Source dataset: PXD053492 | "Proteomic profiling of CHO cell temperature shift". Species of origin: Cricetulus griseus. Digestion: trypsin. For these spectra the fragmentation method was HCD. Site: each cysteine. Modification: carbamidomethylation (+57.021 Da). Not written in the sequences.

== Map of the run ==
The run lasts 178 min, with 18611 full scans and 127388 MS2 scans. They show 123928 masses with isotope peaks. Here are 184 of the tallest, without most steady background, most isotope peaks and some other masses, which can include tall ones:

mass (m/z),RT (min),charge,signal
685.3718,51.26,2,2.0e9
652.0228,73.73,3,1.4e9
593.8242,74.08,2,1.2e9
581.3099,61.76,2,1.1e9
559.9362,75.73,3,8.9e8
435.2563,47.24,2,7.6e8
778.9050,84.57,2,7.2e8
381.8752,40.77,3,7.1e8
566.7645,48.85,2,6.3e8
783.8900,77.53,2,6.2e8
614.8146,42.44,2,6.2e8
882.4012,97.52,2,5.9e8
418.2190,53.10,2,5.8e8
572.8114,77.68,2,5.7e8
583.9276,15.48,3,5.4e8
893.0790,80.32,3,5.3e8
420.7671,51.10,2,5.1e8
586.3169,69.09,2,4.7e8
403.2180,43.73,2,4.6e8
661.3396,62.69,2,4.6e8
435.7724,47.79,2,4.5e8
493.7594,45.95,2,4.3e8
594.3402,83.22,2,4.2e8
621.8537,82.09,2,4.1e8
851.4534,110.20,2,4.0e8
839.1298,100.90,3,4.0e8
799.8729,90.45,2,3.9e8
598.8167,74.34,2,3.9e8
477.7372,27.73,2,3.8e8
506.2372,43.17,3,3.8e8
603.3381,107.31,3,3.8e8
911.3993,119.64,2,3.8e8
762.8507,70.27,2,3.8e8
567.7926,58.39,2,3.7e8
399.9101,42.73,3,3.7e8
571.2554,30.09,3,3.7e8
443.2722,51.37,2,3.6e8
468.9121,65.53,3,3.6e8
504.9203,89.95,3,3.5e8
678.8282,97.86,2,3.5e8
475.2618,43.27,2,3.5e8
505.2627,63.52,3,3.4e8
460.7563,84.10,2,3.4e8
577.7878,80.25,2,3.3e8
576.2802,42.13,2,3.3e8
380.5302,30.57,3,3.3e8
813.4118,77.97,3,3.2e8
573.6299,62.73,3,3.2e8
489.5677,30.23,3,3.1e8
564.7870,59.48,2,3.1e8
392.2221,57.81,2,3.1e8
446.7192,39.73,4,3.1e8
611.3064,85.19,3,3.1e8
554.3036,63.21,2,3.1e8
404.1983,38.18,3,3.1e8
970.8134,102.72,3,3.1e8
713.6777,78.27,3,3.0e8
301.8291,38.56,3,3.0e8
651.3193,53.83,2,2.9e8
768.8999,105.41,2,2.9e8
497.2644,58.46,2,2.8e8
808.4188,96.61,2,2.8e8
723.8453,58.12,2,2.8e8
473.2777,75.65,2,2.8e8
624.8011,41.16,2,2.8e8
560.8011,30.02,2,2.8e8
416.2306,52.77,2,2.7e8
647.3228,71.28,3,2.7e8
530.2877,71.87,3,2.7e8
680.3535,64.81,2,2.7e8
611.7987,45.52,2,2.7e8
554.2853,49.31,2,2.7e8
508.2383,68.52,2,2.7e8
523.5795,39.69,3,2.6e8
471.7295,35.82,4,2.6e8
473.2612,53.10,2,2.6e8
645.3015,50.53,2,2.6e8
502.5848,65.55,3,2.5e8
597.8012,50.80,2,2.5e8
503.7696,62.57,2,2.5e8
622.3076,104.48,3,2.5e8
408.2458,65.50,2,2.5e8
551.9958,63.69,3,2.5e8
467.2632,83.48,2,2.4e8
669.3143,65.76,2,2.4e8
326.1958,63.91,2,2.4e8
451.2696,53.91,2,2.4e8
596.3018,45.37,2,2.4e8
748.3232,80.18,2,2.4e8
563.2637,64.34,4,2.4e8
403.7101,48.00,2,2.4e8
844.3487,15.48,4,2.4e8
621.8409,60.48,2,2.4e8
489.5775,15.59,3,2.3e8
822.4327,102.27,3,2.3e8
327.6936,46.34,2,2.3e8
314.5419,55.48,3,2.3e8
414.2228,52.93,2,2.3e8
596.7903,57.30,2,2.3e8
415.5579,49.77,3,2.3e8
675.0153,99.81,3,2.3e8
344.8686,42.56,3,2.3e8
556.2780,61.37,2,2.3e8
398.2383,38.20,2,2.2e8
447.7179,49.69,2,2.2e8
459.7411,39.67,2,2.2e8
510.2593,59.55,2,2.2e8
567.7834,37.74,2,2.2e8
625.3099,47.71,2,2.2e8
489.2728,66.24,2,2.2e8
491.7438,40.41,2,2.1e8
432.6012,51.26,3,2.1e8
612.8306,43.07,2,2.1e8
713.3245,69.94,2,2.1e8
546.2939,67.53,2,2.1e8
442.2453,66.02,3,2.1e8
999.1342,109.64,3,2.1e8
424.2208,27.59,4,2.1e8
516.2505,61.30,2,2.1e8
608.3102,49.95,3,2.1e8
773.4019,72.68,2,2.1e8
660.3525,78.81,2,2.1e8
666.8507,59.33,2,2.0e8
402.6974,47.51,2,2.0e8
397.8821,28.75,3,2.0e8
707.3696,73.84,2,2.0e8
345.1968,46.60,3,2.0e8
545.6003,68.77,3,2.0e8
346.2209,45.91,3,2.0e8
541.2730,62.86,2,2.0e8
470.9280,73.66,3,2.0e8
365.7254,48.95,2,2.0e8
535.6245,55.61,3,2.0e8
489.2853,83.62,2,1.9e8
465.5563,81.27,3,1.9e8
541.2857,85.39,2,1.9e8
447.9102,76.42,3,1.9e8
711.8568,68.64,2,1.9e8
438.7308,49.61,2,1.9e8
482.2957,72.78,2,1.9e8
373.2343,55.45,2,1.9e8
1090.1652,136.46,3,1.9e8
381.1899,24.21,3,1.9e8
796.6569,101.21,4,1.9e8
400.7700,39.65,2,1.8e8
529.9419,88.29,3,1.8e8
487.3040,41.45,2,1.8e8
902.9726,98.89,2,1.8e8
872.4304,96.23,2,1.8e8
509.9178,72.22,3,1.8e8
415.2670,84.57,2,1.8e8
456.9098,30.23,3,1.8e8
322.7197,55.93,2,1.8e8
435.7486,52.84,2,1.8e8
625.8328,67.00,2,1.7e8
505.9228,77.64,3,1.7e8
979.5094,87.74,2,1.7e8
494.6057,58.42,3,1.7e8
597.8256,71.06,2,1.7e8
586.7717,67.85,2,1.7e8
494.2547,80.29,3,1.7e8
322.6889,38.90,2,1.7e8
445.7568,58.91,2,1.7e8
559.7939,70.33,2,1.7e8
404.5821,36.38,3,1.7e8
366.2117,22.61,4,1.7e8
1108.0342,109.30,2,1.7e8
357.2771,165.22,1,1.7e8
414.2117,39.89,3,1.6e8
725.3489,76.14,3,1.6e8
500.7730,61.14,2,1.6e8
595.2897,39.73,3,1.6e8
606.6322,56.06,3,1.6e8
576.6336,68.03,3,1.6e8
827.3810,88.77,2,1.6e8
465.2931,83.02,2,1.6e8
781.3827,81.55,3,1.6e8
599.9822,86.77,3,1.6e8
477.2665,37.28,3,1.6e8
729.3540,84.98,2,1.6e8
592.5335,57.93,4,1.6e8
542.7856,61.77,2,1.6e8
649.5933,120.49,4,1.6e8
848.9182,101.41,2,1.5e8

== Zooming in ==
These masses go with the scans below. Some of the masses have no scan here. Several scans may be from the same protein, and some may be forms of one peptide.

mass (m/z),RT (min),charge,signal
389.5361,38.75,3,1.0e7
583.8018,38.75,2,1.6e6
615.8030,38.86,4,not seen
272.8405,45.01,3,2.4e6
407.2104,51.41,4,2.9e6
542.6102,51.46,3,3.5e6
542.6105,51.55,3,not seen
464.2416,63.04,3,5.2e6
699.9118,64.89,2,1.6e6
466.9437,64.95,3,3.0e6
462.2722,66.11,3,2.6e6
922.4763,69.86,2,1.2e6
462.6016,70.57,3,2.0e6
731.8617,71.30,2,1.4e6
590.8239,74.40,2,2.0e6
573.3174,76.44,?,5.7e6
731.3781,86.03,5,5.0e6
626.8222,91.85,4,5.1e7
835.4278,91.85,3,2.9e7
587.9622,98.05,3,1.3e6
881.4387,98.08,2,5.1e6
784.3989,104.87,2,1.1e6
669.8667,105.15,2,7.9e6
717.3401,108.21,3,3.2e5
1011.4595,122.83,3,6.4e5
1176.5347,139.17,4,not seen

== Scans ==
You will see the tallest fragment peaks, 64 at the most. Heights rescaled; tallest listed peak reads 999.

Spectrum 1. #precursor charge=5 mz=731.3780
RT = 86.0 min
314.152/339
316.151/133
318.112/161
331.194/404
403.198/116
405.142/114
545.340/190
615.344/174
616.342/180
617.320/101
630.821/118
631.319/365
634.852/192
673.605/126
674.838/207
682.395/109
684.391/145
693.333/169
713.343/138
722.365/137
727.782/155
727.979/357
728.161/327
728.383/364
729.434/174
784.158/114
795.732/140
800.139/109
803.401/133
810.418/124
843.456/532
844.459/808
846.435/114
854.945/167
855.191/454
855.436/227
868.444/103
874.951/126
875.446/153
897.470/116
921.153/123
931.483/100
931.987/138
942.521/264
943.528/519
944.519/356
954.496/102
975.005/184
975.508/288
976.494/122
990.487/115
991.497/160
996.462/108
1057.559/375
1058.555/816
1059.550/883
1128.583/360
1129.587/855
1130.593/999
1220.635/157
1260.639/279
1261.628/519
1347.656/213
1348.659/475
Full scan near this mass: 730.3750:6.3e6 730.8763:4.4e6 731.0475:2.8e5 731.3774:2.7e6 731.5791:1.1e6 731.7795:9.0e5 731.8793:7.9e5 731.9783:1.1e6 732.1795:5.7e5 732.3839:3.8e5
Potential peptides: {"HVGDLGNVTAGKDGVANVSIEDHVISLSGEHSIIGR": "90%"}
Source protein: Superoxide dismutase [Cu-Zn] (Sod1, A0A8C2MAH9)
Peak identities:
545.340: y5
682.395: y6
634.852: y12 2+
684.391: y13 2+
810.418: y15 2+
874.951: y16 2+
931.483: y17 2+
975.005: y18 2+
954.496: y28 3+
693.333: b7
803.401: b17 2+
795.732: b24 3+
875.446: b9-H2O
727.782: prec-H2O 5+
727.979: prec-NH3 5+
931.987: y17 2+ iso1
975.508: y18 2+ iso1
Likely also present: ISMADVDLNVASPK [z=2] - y3 331.194, b4 403.198, y6 615.344, y8 843.456, y9 942.521, y10 1057.559, y11 1128.583

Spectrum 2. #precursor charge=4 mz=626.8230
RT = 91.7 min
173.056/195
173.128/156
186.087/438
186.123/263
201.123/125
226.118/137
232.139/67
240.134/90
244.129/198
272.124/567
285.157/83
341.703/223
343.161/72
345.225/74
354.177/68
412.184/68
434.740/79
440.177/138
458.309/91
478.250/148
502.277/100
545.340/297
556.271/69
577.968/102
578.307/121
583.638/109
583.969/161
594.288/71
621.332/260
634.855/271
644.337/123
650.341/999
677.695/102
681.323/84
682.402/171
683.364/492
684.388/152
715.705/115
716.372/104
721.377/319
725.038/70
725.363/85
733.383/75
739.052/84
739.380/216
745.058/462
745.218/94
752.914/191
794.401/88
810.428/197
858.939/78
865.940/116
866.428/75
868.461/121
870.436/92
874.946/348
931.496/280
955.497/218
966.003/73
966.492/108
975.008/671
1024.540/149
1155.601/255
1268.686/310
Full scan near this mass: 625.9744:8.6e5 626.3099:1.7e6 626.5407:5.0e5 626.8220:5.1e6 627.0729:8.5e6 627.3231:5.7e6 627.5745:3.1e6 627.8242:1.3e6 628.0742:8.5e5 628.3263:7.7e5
Relative to scan 1, the neutral mass is about 1148.59 Da lighter. Recurring here: that scan's y5, y6, y12 2+, y13 2+, y15 2+, y16 2+, y17 2+ and y18 2+.
Potential peptides: {"DGVANVSIEDHVISLSGEHSIIGR": "99%"}
Source protein: Superoxide dismutase [Cu-Zn] (Sod1, A0A8C2MAH9)
Peak identities:
232.139: y2
345.225: y3
458.309: y4
545.340: y5
682.402: y6
341.703: y6 2+
868.461: y8
434.740: y8 2+
955.497: y9
478.250: y9 2+
1155.601: y11
578.307: y11 2+
1268.686: y12
634.855: y12 2+
684.388: y13 2+
752.914: y14 2+
502.277: y14 3+
810.428: y15 2+
874.946: y16 2+
583.638: y16 3+
931.496: y17 2+
621.332: y17 3+
975.008: y18 2+
650.341: y18 3+
1024.540: y19 2+
683.364: y19 3+
721.377: y20 3+
745.058: y21 3+
173.056: b2
272.124: b3
343.161: b4
556.271: b6
865.940: y16-H2O 2+
866.428: y16-NH3 2+
966.003: y18-H2O 2+
966.492: y18-NH3 2+
440.177: b5-NH3
244.129: a3
173.128: int(SI-CO)
186.087: int(AN)
201.123: int(SI)
285.157: int(VAN)
583.969: y16 3+ iso1

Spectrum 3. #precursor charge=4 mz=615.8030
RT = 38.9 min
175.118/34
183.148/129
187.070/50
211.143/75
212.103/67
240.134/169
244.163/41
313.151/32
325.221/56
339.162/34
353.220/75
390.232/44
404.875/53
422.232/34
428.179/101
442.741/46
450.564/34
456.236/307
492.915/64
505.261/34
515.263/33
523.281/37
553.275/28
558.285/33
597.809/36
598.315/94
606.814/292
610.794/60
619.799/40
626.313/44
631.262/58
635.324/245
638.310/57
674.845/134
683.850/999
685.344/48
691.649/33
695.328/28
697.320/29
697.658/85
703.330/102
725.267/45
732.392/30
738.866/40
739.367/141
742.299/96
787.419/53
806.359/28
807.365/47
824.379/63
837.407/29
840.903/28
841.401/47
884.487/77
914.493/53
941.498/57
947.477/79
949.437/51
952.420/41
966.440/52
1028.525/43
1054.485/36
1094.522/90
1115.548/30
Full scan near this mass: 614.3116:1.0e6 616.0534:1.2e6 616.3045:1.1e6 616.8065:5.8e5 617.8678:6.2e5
Potential peptides: {"AAPLPNTDGEQPGPSSGPPGKDKDK": "99%"}
Source protein: Nitric oxide synthase-interacting protein (Nosip, G3ILN4)
Peak identities:
390.232: y3
505.261: y4
787.419: y7
884.487: y8
442.741: y8 2+
941.498: y9
1028.525: y10
1115.548: y11
558.285: y11 2+
606.814: y12 2+
404.875: y12 3+
635.324: y13 2+
683.850: y14 2+
456.236: y14 3+
840.903: y17 2+
1054.485: y21 2+
703.330: y21 3+
240.134: b3
353.220: b4
837.407: b9
966.440: b10
1094.522: b11
597.809: y12-H2O 2+
626.313: y13-H2O 2+
674.845: y14-H2O 2+
738.866: y15-H2O 2+
739.367: y15-NH3 2+
949.437: b10-NH3
325.221: a4
183.148: int(PL-CO)
187.070: int(GE)
211.143: int(PL)
212.103: int(PN)
313.151: int(PNT)
339.162: int(PGPS)
428.179: int(PNTD)
523.281: int(PLPNT)
638.310: int(PLPNTD)
841.401: y17 2+ iso1

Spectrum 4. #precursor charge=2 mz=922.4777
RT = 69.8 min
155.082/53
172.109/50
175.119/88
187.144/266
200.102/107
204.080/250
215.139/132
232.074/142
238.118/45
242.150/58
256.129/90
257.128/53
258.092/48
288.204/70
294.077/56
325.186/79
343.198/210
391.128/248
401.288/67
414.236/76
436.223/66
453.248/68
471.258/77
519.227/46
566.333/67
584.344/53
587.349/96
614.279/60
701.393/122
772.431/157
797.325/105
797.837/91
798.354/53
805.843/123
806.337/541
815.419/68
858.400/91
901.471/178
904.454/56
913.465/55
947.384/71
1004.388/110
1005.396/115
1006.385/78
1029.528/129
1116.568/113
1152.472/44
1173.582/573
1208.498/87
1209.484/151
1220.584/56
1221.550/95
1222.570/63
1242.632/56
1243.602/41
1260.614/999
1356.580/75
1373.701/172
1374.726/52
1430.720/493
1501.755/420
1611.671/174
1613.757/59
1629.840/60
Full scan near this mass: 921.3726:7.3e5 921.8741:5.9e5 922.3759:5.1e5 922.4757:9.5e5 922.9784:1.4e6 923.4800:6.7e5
Potential peptides: {"TLQAGLSGSQEANGEILR": "99%"}
Source protein: Elongator complex protein 1 (Elp1, G3H9F5)
Peak identities:
175.119: y1
288.204: y2
401.288: y3
587.349: y5
701.393: y6
772.431: y7
901.471: y8
1029.528: y9
1116.568: y10
1173.582: y11
1260.614: y12
1373.701: y13
1430.720: y14
1501.755: y15
1629.840: y16
215.139: b2
343.198: b3
414.236: b4
471.258: b5
584.344: b6
815.419: b9
1243.602: y12-NH3
325.186: b3-H2O
453.248: b5-H2O
566.333: b6-H2O
187.144: a2
913.465: prec-H2O 2+
172.109: int(QA-CO)
200.102: int(QA)
242.150: int(LQ)

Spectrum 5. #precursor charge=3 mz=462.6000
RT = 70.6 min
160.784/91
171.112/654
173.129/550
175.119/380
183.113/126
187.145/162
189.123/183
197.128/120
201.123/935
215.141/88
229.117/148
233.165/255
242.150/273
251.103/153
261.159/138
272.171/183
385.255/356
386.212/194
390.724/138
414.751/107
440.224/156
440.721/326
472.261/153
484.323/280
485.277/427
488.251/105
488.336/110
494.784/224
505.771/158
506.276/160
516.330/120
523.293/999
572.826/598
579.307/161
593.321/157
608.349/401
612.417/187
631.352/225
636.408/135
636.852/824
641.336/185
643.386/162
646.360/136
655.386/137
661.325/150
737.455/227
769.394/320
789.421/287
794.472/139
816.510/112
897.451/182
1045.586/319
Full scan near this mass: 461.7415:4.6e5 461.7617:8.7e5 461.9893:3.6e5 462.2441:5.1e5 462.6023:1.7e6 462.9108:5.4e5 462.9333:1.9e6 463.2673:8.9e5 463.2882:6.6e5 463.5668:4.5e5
Potential peptides: {"LGAVGGN[Deamidated]GFKVPLR": "95%"}
Source protein: Elongator complex protein 1 (Elp1, G3H9F5)
Peak identities:
175.119: y1
385.255: y3
484.323: y4
612.417: y5
816.510: y7
494.784: y9 2+
1045.586: y10
523.293: y10 2+
572.826: y11 2+
608.349: y12 2+
636.852: y13 2+
171.112: b2
242.150: b3
197.128: int(VP)

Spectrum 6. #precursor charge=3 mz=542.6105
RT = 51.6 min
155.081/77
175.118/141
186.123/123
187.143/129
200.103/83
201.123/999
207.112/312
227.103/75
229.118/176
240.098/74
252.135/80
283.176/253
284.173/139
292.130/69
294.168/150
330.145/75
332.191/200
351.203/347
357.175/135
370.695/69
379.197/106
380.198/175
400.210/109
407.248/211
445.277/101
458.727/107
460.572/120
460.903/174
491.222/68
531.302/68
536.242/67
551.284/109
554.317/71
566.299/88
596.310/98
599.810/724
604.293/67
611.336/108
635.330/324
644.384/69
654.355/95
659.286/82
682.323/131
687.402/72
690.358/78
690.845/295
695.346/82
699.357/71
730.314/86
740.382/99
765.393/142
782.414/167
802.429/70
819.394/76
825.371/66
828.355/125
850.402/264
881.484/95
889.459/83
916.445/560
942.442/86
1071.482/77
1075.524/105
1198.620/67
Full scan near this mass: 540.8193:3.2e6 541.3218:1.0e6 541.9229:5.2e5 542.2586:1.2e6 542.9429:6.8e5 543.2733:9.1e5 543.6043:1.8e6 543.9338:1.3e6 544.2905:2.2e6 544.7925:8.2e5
Potential peptides: {"DIQAPGKPHCFSLR": "99%"}
Source protein: Elongator complex protein 1 (Elp1, G3H9F5)
Peak identities:
175.118: y1
682.323: y5
819.394: y6
916.445: y7
458.727: y7 2+
551.284: y9 2+
1198.620: y10
599.810: y10 2+
635.330: y11 2+
699.357: y12 2+
229.118: b2
357.175: b3
690.358: y12-H2O 2+
690.845: y12-NH3 2+
201.123: a2
155.081: int(PG)
186.123: int(GK)
200.103: int(QA)
283.176: int(PGK)

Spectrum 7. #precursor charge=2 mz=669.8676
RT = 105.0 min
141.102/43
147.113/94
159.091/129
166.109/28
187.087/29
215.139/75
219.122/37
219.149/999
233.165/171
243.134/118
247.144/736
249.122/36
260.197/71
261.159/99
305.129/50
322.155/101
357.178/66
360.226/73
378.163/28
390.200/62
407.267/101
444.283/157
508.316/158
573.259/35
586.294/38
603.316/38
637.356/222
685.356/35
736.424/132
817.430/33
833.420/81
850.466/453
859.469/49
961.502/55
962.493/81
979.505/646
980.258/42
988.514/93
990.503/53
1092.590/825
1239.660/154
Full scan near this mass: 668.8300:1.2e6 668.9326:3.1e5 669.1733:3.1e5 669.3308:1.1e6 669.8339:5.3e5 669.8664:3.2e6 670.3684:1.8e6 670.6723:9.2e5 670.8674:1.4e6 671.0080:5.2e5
Potential peptides: {"VFLENVETFIK": "99%"}
Source protein: Elongator complex protein 1 (Elp1, G3H9F5)
Peak identities:
147.113: y1
260.197: y2
407.267: y3
508.316: y4
637.356: y5
736.424: y6
850.466: y7
979.505: y8
1092.590: y9
1239.660: y10
247.144: b2
360.226: b3
603.316: b5
961.502: y8-H2O
962.493: y8-NH3
586.294: b5-NH3
685.356: b6-NH3
219.149: a2
215.139: int(LE-CO)
233.165: int(FL-CO)
243.134: int(LE)
249.122: int(TF)
261.159: int(FL)
357.178: int(LEN)
378.163: int(ETF)
390.200: int(FLE)

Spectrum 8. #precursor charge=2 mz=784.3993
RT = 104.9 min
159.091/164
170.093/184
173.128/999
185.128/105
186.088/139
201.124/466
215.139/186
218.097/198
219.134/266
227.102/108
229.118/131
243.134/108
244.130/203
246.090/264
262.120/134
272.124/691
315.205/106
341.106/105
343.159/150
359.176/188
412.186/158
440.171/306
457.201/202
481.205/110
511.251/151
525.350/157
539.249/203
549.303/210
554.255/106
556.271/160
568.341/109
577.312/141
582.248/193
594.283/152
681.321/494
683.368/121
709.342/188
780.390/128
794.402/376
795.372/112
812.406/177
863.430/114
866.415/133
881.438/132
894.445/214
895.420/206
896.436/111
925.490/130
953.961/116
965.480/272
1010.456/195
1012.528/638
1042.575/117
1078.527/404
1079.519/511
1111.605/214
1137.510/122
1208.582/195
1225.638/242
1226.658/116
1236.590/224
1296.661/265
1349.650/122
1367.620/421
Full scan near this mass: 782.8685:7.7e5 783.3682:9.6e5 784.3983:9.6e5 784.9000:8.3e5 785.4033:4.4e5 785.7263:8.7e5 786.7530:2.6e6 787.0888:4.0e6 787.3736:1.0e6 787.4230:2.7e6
Compared with scan 2, the neutral mass is about 936.48 Da lighter. The peaks in common include scan 2's b3, b4 and b6.
Potential peptides: {"DGVANVSIEDHVISL": "99%"}
Source protein: Superoxide dismutase [Cu-Zn] (Sod1, A0A8C2MAH9)
Peak identities:
219.134: y2
568.341: y5
683.368: y6
812.406: y7
925.490: y8
1012.528: y9
1111.605: y10
1225.638: y11
1296.661: y12
272.124: b3
343.159: b4
457.201: b5
556.271: b6
1137.510: b11
1236.590: b12
1349.650: b13
201.124: y2-H2O
794.402: y7-H2O
440.171: b5-NH3
539.249: b6-NH3
244.130: a3
1208.582: a12
481.205: int(EDHV)

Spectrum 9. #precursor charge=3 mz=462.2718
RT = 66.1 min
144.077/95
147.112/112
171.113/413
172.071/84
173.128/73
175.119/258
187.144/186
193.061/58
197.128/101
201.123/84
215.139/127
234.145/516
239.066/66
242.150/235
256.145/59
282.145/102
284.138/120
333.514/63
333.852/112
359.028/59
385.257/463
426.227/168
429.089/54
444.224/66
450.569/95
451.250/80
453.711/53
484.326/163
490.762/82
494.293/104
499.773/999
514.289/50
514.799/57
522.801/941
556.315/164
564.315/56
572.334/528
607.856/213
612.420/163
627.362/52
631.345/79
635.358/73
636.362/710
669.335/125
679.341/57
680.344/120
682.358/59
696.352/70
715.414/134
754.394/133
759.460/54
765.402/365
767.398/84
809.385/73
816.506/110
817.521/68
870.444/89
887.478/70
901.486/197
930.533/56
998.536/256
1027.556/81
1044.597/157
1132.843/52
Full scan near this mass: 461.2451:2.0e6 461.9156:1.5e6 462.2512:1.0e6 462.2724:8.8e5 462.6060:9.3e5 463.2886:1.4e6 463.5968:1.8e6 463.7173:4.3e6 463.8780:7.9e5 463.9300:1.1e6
Relative to scan 5, the neutral mass is about 0.98 Da lighter. Recurring here: scan 5's b2, b3, y1, y3, y4, y5 and y7. Shifted by that mass, divided by the ion's charge: that scan's y9 2+ to 494.293, y10 to 1044.597, y10 2+ to 522.801, y11 2+ to 572.334, y12 2+ to 607.856.
Potential peptides: {"LGAVGGNGFKVPLR": "99%"}
Source protein: Elongator complex protein 1 (Elp1, G3H9F5)
Peak identities:
175.119: y1
385.257: y3
484.326: y4
612.420: y5
816.506: y7
494.293: y9 2+
1044.597: y10
522.801: y10 2+
572.334: y11 2+
607.856: y12 2+
636.362: y13 2+
171.113: b2
242.150: b3
901.486: b10
451.250: b10 2+
1027.556: y10-NH3
514.289: y10-NH3 2+
144.077: int(GN-CO)
172.071: int(GN)
197.128: int(VP)

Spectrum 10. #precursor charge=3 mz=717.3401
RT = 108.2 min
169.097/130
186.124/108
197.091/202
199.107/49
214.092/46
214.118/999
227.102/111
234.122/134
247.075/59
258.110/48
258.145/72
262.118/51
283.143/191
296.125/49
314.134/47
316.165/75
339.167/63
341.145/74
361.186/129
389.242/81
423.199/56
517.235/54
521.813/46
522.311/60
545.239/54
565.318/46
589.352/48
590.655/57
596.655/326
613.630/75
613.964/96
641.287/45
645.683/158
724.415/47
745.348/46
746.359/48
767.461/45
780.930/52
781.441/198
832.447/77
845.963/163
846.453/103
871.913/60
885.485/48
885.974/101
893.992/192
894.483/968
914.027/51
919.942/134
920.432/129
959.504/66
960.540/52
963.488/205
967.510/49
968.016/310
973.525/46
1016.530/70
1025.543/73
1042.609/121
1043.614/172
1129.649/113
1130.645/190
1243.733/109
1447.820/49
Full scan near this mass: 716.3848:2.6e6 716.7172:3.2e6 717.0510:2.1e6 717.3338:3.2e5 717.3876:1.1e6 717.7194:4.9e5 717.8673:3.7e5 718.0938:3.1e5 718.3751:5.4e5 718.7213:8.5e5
Potential peptides: {"FYPSEWQTFMDSLQNKK via the M+1 peak": "60%"}
Source protein: Nucleolar protein 16 (Nop16, G3H196), if the peptide is right
Peak identities:
832.447: y7
963.488: y8
919.942: y15 2+
613.630: y15 3+
283.143: a2
613.964: y15 3+ iso1

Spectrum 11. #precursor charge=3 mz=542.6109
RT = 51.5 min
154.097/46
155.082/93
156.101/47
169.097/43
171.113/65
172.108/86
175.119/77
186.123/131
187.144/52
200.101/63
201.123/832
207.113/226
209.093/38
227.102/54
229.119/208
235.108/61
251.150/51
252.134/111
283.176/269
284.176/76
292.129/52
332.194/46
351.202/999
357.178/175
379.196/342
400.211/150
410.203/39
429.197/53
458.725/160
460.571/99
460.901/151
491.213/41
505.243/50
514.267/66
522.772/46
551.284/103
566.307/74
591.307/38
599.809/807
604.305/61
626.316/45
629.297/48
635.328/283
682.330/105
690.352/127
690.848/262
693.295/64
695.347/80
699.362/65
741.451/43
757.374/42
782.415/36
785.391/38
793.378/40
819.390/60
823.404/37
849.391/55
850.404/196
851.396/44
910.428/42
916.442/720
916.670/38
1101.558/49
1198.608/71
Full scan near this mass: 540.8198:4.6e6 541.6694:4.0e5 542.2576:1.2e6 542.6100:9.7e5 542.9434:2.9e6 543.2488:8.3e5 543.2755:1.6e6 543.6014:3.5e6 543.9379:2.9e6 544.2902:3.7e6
The same precursor as scan 6 and at about the same time. Recurring here: that scan's y6, y7, y7 2+, y9 2+, y10, y10 2+, y11 2+ and y12 2+.
Potential peptides: {"DIQAPGKPHCFSLR": "99%"}
Source protein: Elongator complex protein 1 (Elp1, G3H9F5)
Peak identities:
175.119: y1
682.330: y5
819.390: y6
410.203: y6 2+
916.442: y7
458.725: y7 2+
522.772: y8 2+
1101.558: y9
551.284: y9 2+
1198.608: y10
599.809: y10 2+
635.328: y11 2+
699.362: y12 2+
229.119: b2
357.178: b3
690.352: y12-H2O 2+
690.848: y12-NH3 2+
201.123: a2
155.082: int(PG)
169.097: int(AP)
172.108: int(QA-CO)
186.123: int(GK)
200.101: int(QA)
207.113: int(FS-CO)
235.108: int(FS)
283.176: int(PGK)

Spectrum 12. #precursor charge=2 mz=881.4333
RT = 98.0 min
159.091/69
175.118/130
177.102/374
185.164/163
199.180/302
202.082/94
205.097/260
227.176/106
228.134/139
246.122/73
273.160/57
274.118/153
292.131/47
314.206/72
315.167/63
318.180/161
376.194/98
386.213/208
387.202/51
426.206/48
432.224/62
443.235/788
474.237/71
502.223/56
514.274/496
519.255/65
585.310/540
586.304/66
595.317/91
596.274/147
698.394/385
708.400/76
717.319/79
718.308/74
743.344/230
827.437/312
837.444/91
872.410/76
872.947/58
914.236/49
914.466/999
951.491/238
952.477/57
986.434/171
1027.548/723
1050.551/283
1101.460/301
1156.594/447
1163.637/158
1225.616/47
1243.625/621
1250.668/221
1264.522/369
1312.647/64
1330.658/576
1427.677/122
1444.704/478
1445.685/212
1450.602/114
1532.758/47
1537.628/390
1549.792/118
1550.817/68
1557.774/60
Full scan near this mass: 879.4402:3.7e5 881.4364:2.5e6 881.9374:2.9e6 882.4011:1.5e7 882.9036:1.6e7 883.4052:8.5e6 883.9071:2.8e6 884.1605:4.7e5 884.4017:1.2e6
Potential peptides: {"GFLNSSELSELAAGPNR": "90%"}
Source protein: Elongation factor Ts, mitochondrial (Tsfm, G3HW62)
Peak identities:
175.118: y1
386.213: y3
443.235: y4
514.274: y5
585.310: y6
698.394: y7
827.437: y8
914.466: y9
1027.548: y10
1156.594: y11
1243.625: y12
1330.658: y13
1444.704: y14
1557.774: y15
205.097: b2
318.180: b3
432.224: b4
519.255: b5
426.206: y4-NH3
1225.616: y12-H2O
1312.647: y13-H2O
1427.677: y14-NH3
502.223: b5-NH3
717.319: b7-H2O
718.308: b7-NH3
177.102: a2
202.082: int(NS)
228.134: int(LN)
315.167: int(LNS)
Likely also present: LISWYDNEFGYSNR [z=2] - b2 227.176, b3 314.206, y3 376.194, y5 596.274, y6 743.344, y8 986.434, y9 1101.460, y10 1264.522, y11 1450.602, y12 1537.628

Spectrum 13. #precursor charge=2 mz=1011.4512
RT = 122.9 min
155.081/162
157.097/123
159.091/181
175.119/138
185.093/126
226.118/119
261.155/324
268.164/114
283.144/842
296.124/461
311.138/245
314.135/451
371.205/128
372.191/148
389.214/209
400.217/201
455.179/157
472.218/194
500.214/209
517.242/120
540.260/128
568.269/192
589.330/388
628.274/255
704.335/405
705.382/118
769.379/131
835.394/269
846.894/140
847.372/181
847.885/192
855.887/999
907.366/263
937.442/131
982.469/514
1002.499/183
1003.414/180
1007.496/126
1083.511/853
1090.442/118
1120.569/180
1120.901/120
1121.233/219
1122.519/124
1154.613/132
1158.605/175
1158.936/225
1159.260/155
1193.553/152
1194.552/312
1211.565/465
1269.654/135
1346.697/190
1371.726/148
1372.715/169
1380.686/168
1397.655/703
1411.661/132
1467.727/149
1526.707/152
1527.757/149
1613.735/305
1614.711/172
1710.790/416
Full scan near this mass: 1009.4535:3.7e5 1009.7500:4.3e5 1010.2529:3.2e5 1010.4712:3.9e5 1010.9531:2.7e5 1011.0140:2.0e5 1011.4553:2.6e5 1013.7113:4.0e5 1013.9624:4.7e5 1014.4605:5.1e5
Potential peptides: {"FYPSEWQTFMDSLQNK via the M+1 peak": "99%"}
Source protein: Nucleolar protein 16 (Nop16, G3H196)
Peak identities:
261.155: y2
389.214: y3
589.330: y5
835.394: y7
982.469: y8
1083.511: y9
1211.565: y10
1397.655: y11
1526.707: y12
1613.735: y13
1710.790: y14
855.887: y14 2+
937.442: y15 2+
311.138: b2
371.205: y3-H2O
372.191: y3-NH3
1193.553: y10-H2O
1194.552: y10-NH3
846.894: y14-H2O 2+
847.372: y14-NH3 2+
1614.711: b13-H2O
283.144: a2
157.097: int(PS-CO)
185.093: int(PS)
296.124: int(PSE-H2O)
314.135: int(PSE)
500.214: int(PSEW)
628.274: int(PSEWQ)
159.091: Imm-W

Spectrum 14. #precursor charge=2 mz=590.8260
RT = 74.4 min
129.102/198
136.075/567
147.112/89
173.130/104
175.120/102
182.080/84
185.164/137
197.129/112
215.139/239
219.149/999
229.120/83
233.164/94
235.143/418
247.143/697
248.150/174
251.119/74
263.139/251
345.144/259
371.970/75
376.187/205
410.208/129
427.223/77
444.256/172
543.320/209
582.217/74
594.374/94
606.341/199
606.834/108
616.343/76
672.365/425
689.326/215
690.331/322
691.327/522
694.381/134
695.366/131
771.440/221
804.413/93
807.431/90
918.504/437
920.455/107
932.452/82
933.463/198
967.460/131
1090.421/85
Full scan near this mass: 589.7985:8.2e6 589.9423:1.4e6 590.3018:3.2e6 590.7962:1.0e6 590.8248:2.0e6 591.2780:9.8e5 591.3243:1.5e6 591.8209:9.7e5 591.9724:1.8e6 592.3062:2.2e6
Potential peptides: {"YVFVEVAPTR": "90%"}
Source protein: Mitochondrial import inner membrane translocase subunit Tim21 (Timm21, G3IBV8)
Peak identities:
175.120: y1
444.256: y4
543.320: y5
672.365: y6
771.440: y7
918.504: y8
263.139: b2
410.208: b3
235.143: a2
376.187: int(FVE)
136.075: Imm-Y

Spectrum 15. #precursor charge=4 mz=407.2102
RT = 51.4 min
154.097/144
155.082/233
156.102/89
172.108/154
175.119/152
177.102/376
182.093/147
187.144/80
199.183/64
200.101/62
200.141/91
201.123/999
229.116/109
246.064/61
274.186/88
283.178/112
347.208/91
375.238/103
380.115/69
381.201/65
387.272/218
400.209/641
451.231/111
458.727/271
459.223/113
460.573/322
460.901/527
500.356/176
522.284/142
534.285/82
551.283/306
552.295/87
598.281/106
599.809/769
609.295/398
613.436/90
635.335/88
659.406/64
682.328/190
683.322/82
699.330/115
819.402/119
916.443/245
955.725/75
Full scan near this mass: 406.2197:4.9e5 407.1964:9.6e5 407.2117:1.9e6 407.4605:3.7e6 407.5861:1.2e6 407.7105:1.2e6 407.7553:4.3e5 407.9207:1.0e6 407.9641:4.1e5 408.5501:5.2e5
The same neutral mass as scan 11, in a different charge state and at about the same time. The peaks in common include that scan's y1, y5, y6, y7, y7 2+, y9 2+, y10 2+ and y11 2+.
Potential peptides: {"DIQAPGKPHCFSLR": "99%"}
Source protein: Elongator complex protein 1 (Elp1, G3H9F5)
Peak identities:
175.119: y1
375.238: y3
682.328: y5
819.402: y6
916.443: y7
458.727: y7 2+
551.283: y9 2+
599.809: y10 2+
400.209: y10 3+
635.335: y11 2+
229.116: b2
201.123: a2
155.082: int(PG)
172.108: int(QA-CO)
200.101: int(QA)
283.178: int(PGK)

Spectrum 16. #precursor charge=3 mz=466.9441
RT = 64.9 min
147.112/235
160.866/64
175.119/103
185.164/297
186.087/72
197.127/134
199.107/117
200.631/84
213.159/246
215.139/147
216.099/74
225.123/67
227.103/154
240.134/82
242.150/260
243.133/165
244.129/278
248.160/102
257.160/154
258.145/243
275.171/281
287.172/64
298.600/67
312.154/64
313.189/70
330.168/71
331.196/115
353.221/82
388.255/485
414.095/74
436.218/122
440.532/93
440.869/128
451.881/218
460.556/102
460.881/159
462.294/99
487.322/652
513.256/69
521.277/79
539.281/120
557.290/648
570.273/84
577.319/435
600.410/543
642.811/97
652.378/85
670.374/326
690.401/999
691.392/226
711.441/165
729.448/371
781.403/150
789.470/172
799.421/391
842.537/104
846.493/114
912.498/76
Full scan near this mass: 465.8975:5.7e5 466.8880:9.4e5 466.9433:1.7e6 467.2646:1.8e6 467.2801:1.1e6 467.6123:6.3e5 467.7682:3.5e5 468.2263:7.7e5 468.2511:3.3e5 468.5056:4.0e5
Potential peptides: {"KTTPELEIVLQK": "99%"}
Source protein: Elongator complex protein 1 (Elp1, G3H9F5)
Peak identities:
147.112: y1
275.171: y2
388.255: y3
487.322: y4
600.410: y5
729.448: y6
842.537: y7
331.196: b3
557.290: b5
670.374: b6
799.421: b7
912.498: b8
257.160: y2-H2O
258.145: y2-NH3
711.441: y6-H2O
313.189: b3-H2O
539.281: b5-H2O
781.403: b7-H2O
185.164: int(IV-CO)
199.107: int(TP)
213.159: int(IV)
215.139: int(EL-CO)
225.123: int(EL-H2O)
227.103: int(PE)
242.150: int(LQ)
243.133: int(EL)
Likely also present: SGVLDTLTK [z=2] - b3 244.129, y2 248.160, y4 462.294, y5 577.319, y6 690.401, y7 789.470, y8 846.493

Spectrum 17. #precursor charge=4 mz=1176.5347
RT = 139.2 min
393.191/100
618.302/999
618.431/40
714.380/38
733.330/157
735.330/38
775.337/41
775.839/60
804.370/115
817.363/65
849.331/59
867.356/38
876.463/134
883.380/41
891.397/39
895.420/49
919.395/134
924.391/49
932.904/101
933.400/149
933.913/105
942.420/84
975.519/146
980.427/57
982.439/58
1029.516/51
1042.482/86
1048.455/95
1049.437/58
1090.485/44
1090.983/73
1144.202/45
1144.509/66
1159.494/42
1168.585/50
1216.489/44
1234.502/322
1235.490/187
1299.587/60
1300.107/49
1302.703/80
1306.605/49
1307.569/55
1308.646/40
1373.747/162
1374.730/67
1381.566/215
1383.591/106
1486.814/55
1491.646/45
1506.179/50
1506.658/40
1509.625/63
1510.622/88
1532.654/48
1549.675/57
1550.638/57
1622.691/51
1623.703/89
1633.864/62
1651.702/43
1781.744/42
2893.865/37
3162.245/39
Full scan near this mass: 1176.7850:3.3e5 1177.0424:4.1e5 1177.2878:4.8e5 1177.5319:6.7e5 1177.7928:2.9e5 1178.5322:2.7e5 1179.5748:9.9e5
Potential peptides: not identified

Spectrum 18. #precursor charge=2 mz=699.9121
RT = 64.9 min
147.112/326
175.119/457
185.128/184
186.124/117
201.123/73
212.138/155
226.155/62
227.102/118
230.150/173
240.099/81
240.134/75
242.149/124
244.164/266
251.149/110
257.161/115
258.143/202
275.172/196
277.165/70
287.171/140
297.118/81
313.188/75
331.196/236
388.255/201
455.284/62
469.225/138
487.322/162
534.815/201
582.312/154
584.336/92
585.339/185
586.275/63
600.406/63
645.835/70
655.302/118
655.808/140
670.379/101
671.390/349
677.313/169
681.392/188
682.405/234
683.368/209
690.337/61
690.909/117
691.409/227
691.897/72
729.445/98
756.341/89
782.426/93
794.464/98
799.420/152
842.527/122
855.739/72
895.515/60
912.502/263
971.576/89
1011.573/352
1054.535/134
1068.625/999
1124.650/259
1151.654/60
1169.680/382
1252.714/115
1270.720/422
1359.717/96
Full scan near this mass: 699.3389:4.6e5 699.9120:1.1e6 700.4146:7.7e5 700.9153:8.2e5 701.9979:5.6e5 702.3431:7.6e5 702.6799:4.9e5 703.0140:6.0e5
Same neutral mass as scan 16, at another charge and at about the same time. The peaks in common include that scan's b8, y1, y2, y3, y4, y5, y6 and y7.
Potential peptides: {"KTTPELEIVLQK": "99%"}
Source protein: Elongator complex protein 1 (Elp1, G3H9F5)
Peak identities:
147.112: y1
275.172: y2
388.255: y3
487.322: y4
600.406: y5
729.445: y6
842.527: y7
971.576: y8
1068.625: y9
534.815: y9 2+
1169.680: y10
585.339: y10 2+
1270.720: y11
230.150: b2
331.196: b3
670.379: b6
799.420: b7
912.502: b8
1011.573: b9
1124.650: b10
1252.714: b11
257.161: y2-H2O
258.143: y2-NH3
1151.654: y10-H2O
212.138: b2-H2O
313.188: b3-H2O
690.909: prec-H2O 2+
691.409: prec-NH3 2+
227.102: int(PE)
242.149: int(LQ)
455.284: int(LEIV)
469.225: int(PELE)
582.312: int(PELEI)

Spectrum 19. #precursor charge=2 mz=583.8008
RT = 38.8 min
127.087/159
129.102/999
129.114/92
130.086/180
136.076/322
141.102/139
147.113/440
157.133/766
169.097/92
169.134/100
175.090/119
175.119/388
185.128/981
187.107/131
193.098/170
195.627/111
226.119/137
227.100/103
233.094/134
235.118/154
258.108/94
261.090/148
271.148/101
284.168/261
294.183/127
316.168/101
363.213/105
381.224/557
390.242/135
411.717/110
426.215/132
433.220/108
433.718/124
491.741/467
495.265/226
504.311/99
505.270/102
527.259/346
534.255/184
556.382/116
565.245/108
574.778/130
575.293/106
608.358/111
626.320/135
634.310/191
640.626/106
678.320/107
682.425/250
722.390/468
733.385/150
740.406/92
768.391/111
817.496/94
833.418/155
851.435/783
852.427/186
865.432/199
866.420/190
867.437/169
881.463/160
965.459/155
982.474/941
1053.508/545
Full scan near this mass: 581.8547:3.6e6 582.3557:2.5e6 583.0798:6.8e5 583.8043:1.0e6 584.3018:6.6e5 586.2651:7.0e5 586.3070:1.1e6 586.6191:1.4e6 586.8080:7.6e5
Potential peptides: {"IAMENINPHK": "99%"}
Source protein: Elongator complex protein 1 (Elp1, G3H9F5)
Peak identities:
147.113: y1
284.168: y2
381.224: y3
495.265: y4
608.358: y5
722.390: y6
851.435: y7
426.215: y7 2+
982.474: y8
491.741: y8 2+
1053.508: y9
527.259: y9 2+
185.128: b2
316.168: b3
129.102: y1-H2O
130.086: y1-NH3
363.213: y3-H2O
833.418: y7-H2O
965.459: y8-NH3
865.432: b8-H2O
157.133: a2
575.293: prec-NH3 2+
233.094: int(ME-CO)
235.118: int(PH)
261.090: int(ME)

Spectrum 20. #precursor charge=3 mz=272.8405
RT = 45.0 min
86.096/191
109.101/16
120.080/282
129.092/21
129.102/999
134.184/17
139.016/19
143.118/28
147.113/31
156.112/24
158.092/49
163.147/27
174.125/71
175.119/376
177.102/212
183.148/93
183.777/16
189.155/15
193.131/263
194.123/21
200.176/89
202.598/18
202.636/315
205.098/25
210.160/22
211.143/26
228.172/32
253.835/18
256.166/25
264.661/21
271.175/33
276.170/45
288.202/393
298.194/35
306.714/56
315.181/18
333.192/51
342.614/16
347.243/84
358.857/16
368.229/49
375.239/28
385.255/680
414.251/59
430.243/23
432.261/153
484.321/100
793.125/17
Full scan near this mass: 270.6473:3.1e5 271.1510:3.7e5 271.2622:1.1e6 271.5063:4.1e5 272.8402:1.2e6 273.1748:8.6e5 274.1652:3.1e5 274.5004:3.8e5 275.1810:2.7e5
Against scan 9, the neutral mass is about 568.29 Da lighter. Recurring here: that scan's y1, y3 and y4. Moved by the same mass: scan 9's b10 to 333.192 (b3 here).
Potential peptides: {"GFKVPLR": "99%"}
Source protein: Elongator complex protein 1 (Elp1, G3H9F5)
Peak identities:
175.119: y1
288.202: y2
385.255: y3
193.131: y3 2+
484.321: y4
306.714: y5 2+
253.835: y6 3+
205.098: b2
333.192: b3
432.261: b4
158.092: y1-NH3
271.175: y2-NH3
368.229: y3-NH3
315.181: b3-H2O
414.251: b4-H2O
177.102: a2
183.148: int(PL-CO)
200.176: int(KV-CO)
211.143: int(PL)
228.172: int(KV)
276.170: int(FK)
375.239: int(FKV)
86.096: Imm-L/I
120.080: Imm-F

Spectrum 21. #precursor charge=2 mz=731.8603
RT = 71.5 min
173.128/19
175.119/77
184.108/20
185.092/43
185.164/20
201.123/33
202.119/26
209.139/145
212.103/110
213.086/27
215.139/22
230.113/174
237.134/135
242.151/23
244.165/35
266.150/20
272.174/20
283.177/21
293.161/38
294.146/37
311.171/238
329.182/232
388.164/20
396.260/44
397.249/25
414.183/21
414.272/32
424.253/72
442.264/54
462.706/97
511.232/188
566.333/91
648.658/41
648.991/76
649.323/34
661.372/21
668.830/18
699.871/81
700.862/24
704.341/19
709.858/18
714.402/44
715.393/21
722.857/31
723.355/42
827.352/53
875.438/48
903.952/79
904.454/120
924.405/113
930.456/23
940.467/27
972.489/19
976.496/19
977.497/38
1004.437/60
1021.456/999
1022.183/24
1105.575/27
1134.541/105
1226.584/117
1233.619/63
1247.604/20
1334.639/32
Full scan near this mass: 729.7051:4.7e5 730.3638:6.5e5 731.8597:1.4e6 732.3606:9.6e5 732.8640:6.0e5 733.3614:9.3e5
Potential peptides: {"QTVIPPPMCTYR": "99%"}
Source protein: Elongator complex protein 1 (Elp1, G3H9F5)
Peak identities:
175.119: y1
827.352: y6
414.183: y6 2+
924.405: y7
462.706: y7 2+
1021.456: y8
511.232: y8 2+
1134.541: y9
1233.619: y10
230.113: b2
329.182: b3
442.264: b4
1004.437: y8-NH3
212.103: b2-H2O
213.086: b2-NH3
311.171: b3-H2O
424.253: b4-H2O
202.119: a2
414.272: a4
722.857: prec-H2O 2+
723.355: prec-NH3 2+
173.128: int(TV-CO)
201.123: int(TV)

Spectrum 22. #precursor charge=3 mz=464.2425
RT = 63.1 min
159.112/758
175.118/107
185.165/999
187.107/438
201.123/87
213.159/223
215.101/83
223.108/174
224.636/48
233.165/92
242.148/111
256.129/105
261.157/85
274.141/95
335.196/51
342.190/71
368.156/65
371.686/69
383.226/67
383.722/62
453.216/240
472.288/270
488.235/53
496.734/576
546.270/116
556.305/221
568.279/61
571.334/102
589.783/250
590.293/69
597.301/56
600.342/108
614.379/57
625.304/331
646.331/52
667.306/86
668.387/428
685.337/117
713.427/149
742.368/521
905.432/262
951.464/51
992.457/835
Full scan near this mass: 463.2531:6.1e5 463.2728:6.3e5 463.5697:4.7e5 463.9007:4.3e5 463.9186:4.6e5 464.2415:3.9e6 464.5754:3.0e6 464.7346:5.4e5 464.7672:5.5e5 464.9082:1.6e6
Potential peptides: {"VISVSYGEHLMR": "99%"}
Source protein: Elongator complex protein 1 (Elp1, G3H9F5)
Peak identities:
175.118: y1
556.305: y4
685.337: y5
742.368: y6
371.686: y6 2+
905.432: y7
453.216: y7 2+
992.457: y8
496.734: y8 2+
546.270: y9 2+
589.783: y10 2+
646.331: y11 2+
213.159: b2
185.165: a2
159.112: int(SV-CO)
187.107: int(SV)
201.123: int(IS)
256.129: int(SVS-H2O)
274.141: int(SVS)

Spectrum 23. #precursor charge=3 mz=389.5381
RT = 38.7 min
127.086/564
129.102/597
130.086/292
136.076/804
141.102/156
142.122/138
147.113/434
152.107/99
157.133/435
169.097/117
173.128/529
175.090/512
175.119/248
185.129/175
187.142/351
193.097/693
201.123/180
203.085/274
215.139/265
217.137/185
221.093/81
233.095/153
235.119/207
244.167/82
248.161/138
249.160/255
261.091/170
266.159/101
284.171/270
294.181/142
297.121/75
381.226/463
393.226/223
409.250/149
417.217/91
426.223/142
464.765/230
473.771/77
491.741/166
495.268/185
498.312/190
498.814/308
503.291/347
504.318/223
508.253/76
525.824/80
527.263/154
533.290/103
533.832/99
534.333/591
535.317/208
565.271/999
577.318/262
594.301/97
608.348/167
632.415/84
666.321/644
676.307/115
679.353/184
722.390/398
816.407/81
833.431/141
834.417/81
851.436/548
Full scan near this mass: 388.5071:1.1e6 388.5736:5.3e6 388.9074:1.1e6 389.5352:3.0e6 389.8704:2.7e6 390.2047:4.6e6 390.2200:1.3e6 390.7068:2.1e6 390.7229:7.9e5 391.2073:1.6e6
The same neutral mass as scan 19, in a different charge state and at about the same time. Shared peaks include scan 19's y3, y4, y5, y6, y7, y7 2+, y8 2+ and y9 2+.
Potential peptides: {"IAMENINPHK": "99%"}
Source protein: Elongator complex protein 1 (Elp1, G3H9F5)
Peak identities:
147.113: y1
284.171: y2
381.226: y3
495.268: y4
608.348: y5
722.390: y6
851.436: y7
426.223: y7 2+
491.741: y8 2+
527.263: y9 2+
185.129: b2
129.102: y1-H2O
130.086: y1-NH3
266.159: y2-H2O
833.431: y7-H2O
834.417: y7-NH3
417.217: y7-H2O 2+
157.133: a2

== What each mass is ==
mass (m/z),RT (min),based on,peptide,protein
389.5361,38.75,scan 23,IAMENINPHK,Elp1
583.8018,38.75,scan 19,IAMENINPHK,Elp1
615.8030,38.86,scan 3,AAPLPNTDGEQPGPSSGPPGKDKDK,Nosip
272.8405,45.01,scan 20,GFKVPLR,Elp1
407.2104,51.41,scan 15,DIQAPGKPHCFSLR,Elp1
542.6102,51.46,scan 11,DIQAPGKPHCFSLR,Elp1
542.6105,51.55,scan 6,DIQAPGKPHCFSLR,Elp1
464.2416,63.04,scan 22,VISVSYGEHLMR,Elp1
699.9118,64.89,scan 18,KTTPELEIVLQK,Elp1
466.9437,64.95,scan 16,KTTPELEIVLQK,Elp1
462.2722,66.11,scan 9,LGAVGGNGFKVPLR,Elp1
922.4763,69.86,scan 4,TLQAGLSGSQEANGEILR,Elp1
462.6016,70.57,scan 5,LGAVGGN[Deamidated]GFKVPLR,Elp1
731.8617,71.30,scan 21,QTVIPPPMCTYR,Elp1
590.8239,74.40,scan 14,YVFVEVAPTR,Timm21
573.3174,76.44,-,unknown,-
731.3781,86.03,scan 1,HVGDLGNVTAGKDGVANVSIEDHVISLSGEHSIIGR,Sod1
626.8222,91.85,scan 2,DGVANVSIEDHVISLSGEHSIIGR,Sod1
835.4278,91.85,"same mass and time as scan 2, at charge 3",DGVANVSIEDHVISLSGEHSIIGR,Sod1
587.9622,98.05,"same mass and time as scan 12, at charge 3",GFLNSSELSELAAGPNR,Tsfm
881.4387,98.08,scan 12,GFLNSSELSELAAGPNR,Tsfm
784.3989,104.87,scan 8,DGVANVSIEDHVISL,Sod1
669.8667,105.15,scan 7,VFLENVETFIK,Elp1
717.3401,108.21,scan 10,FYPSEWQTFMDSLQNKK via the M+1 peak (uncertain),"Nop16, if the peptide is right"
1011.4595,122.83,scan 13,FYPSEWQTFMDSLQNK via the M+1 peak,Nop16
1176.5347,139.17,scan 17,unknown,-

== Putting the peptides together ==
- Scans 1, 2 and 8: 3 peptides of Superoxide dismutase [Cu-Zn] (Sod1, A0A8C2MAH9). These scans cover residues 81-116 of its 154 residues.
- Scans 4, 5, 6, 7, 9, 11, 15, 16, 18, 19, 20, 21, 22 and 23: 9 peptides of Elongator complex protein 1 (Elp1, G3H9F5). These scans cover residues 14-27, 406-417, 465-478, 672-689, 762-772, 825-834, 846-857 and 987-998 of its 1331 residues.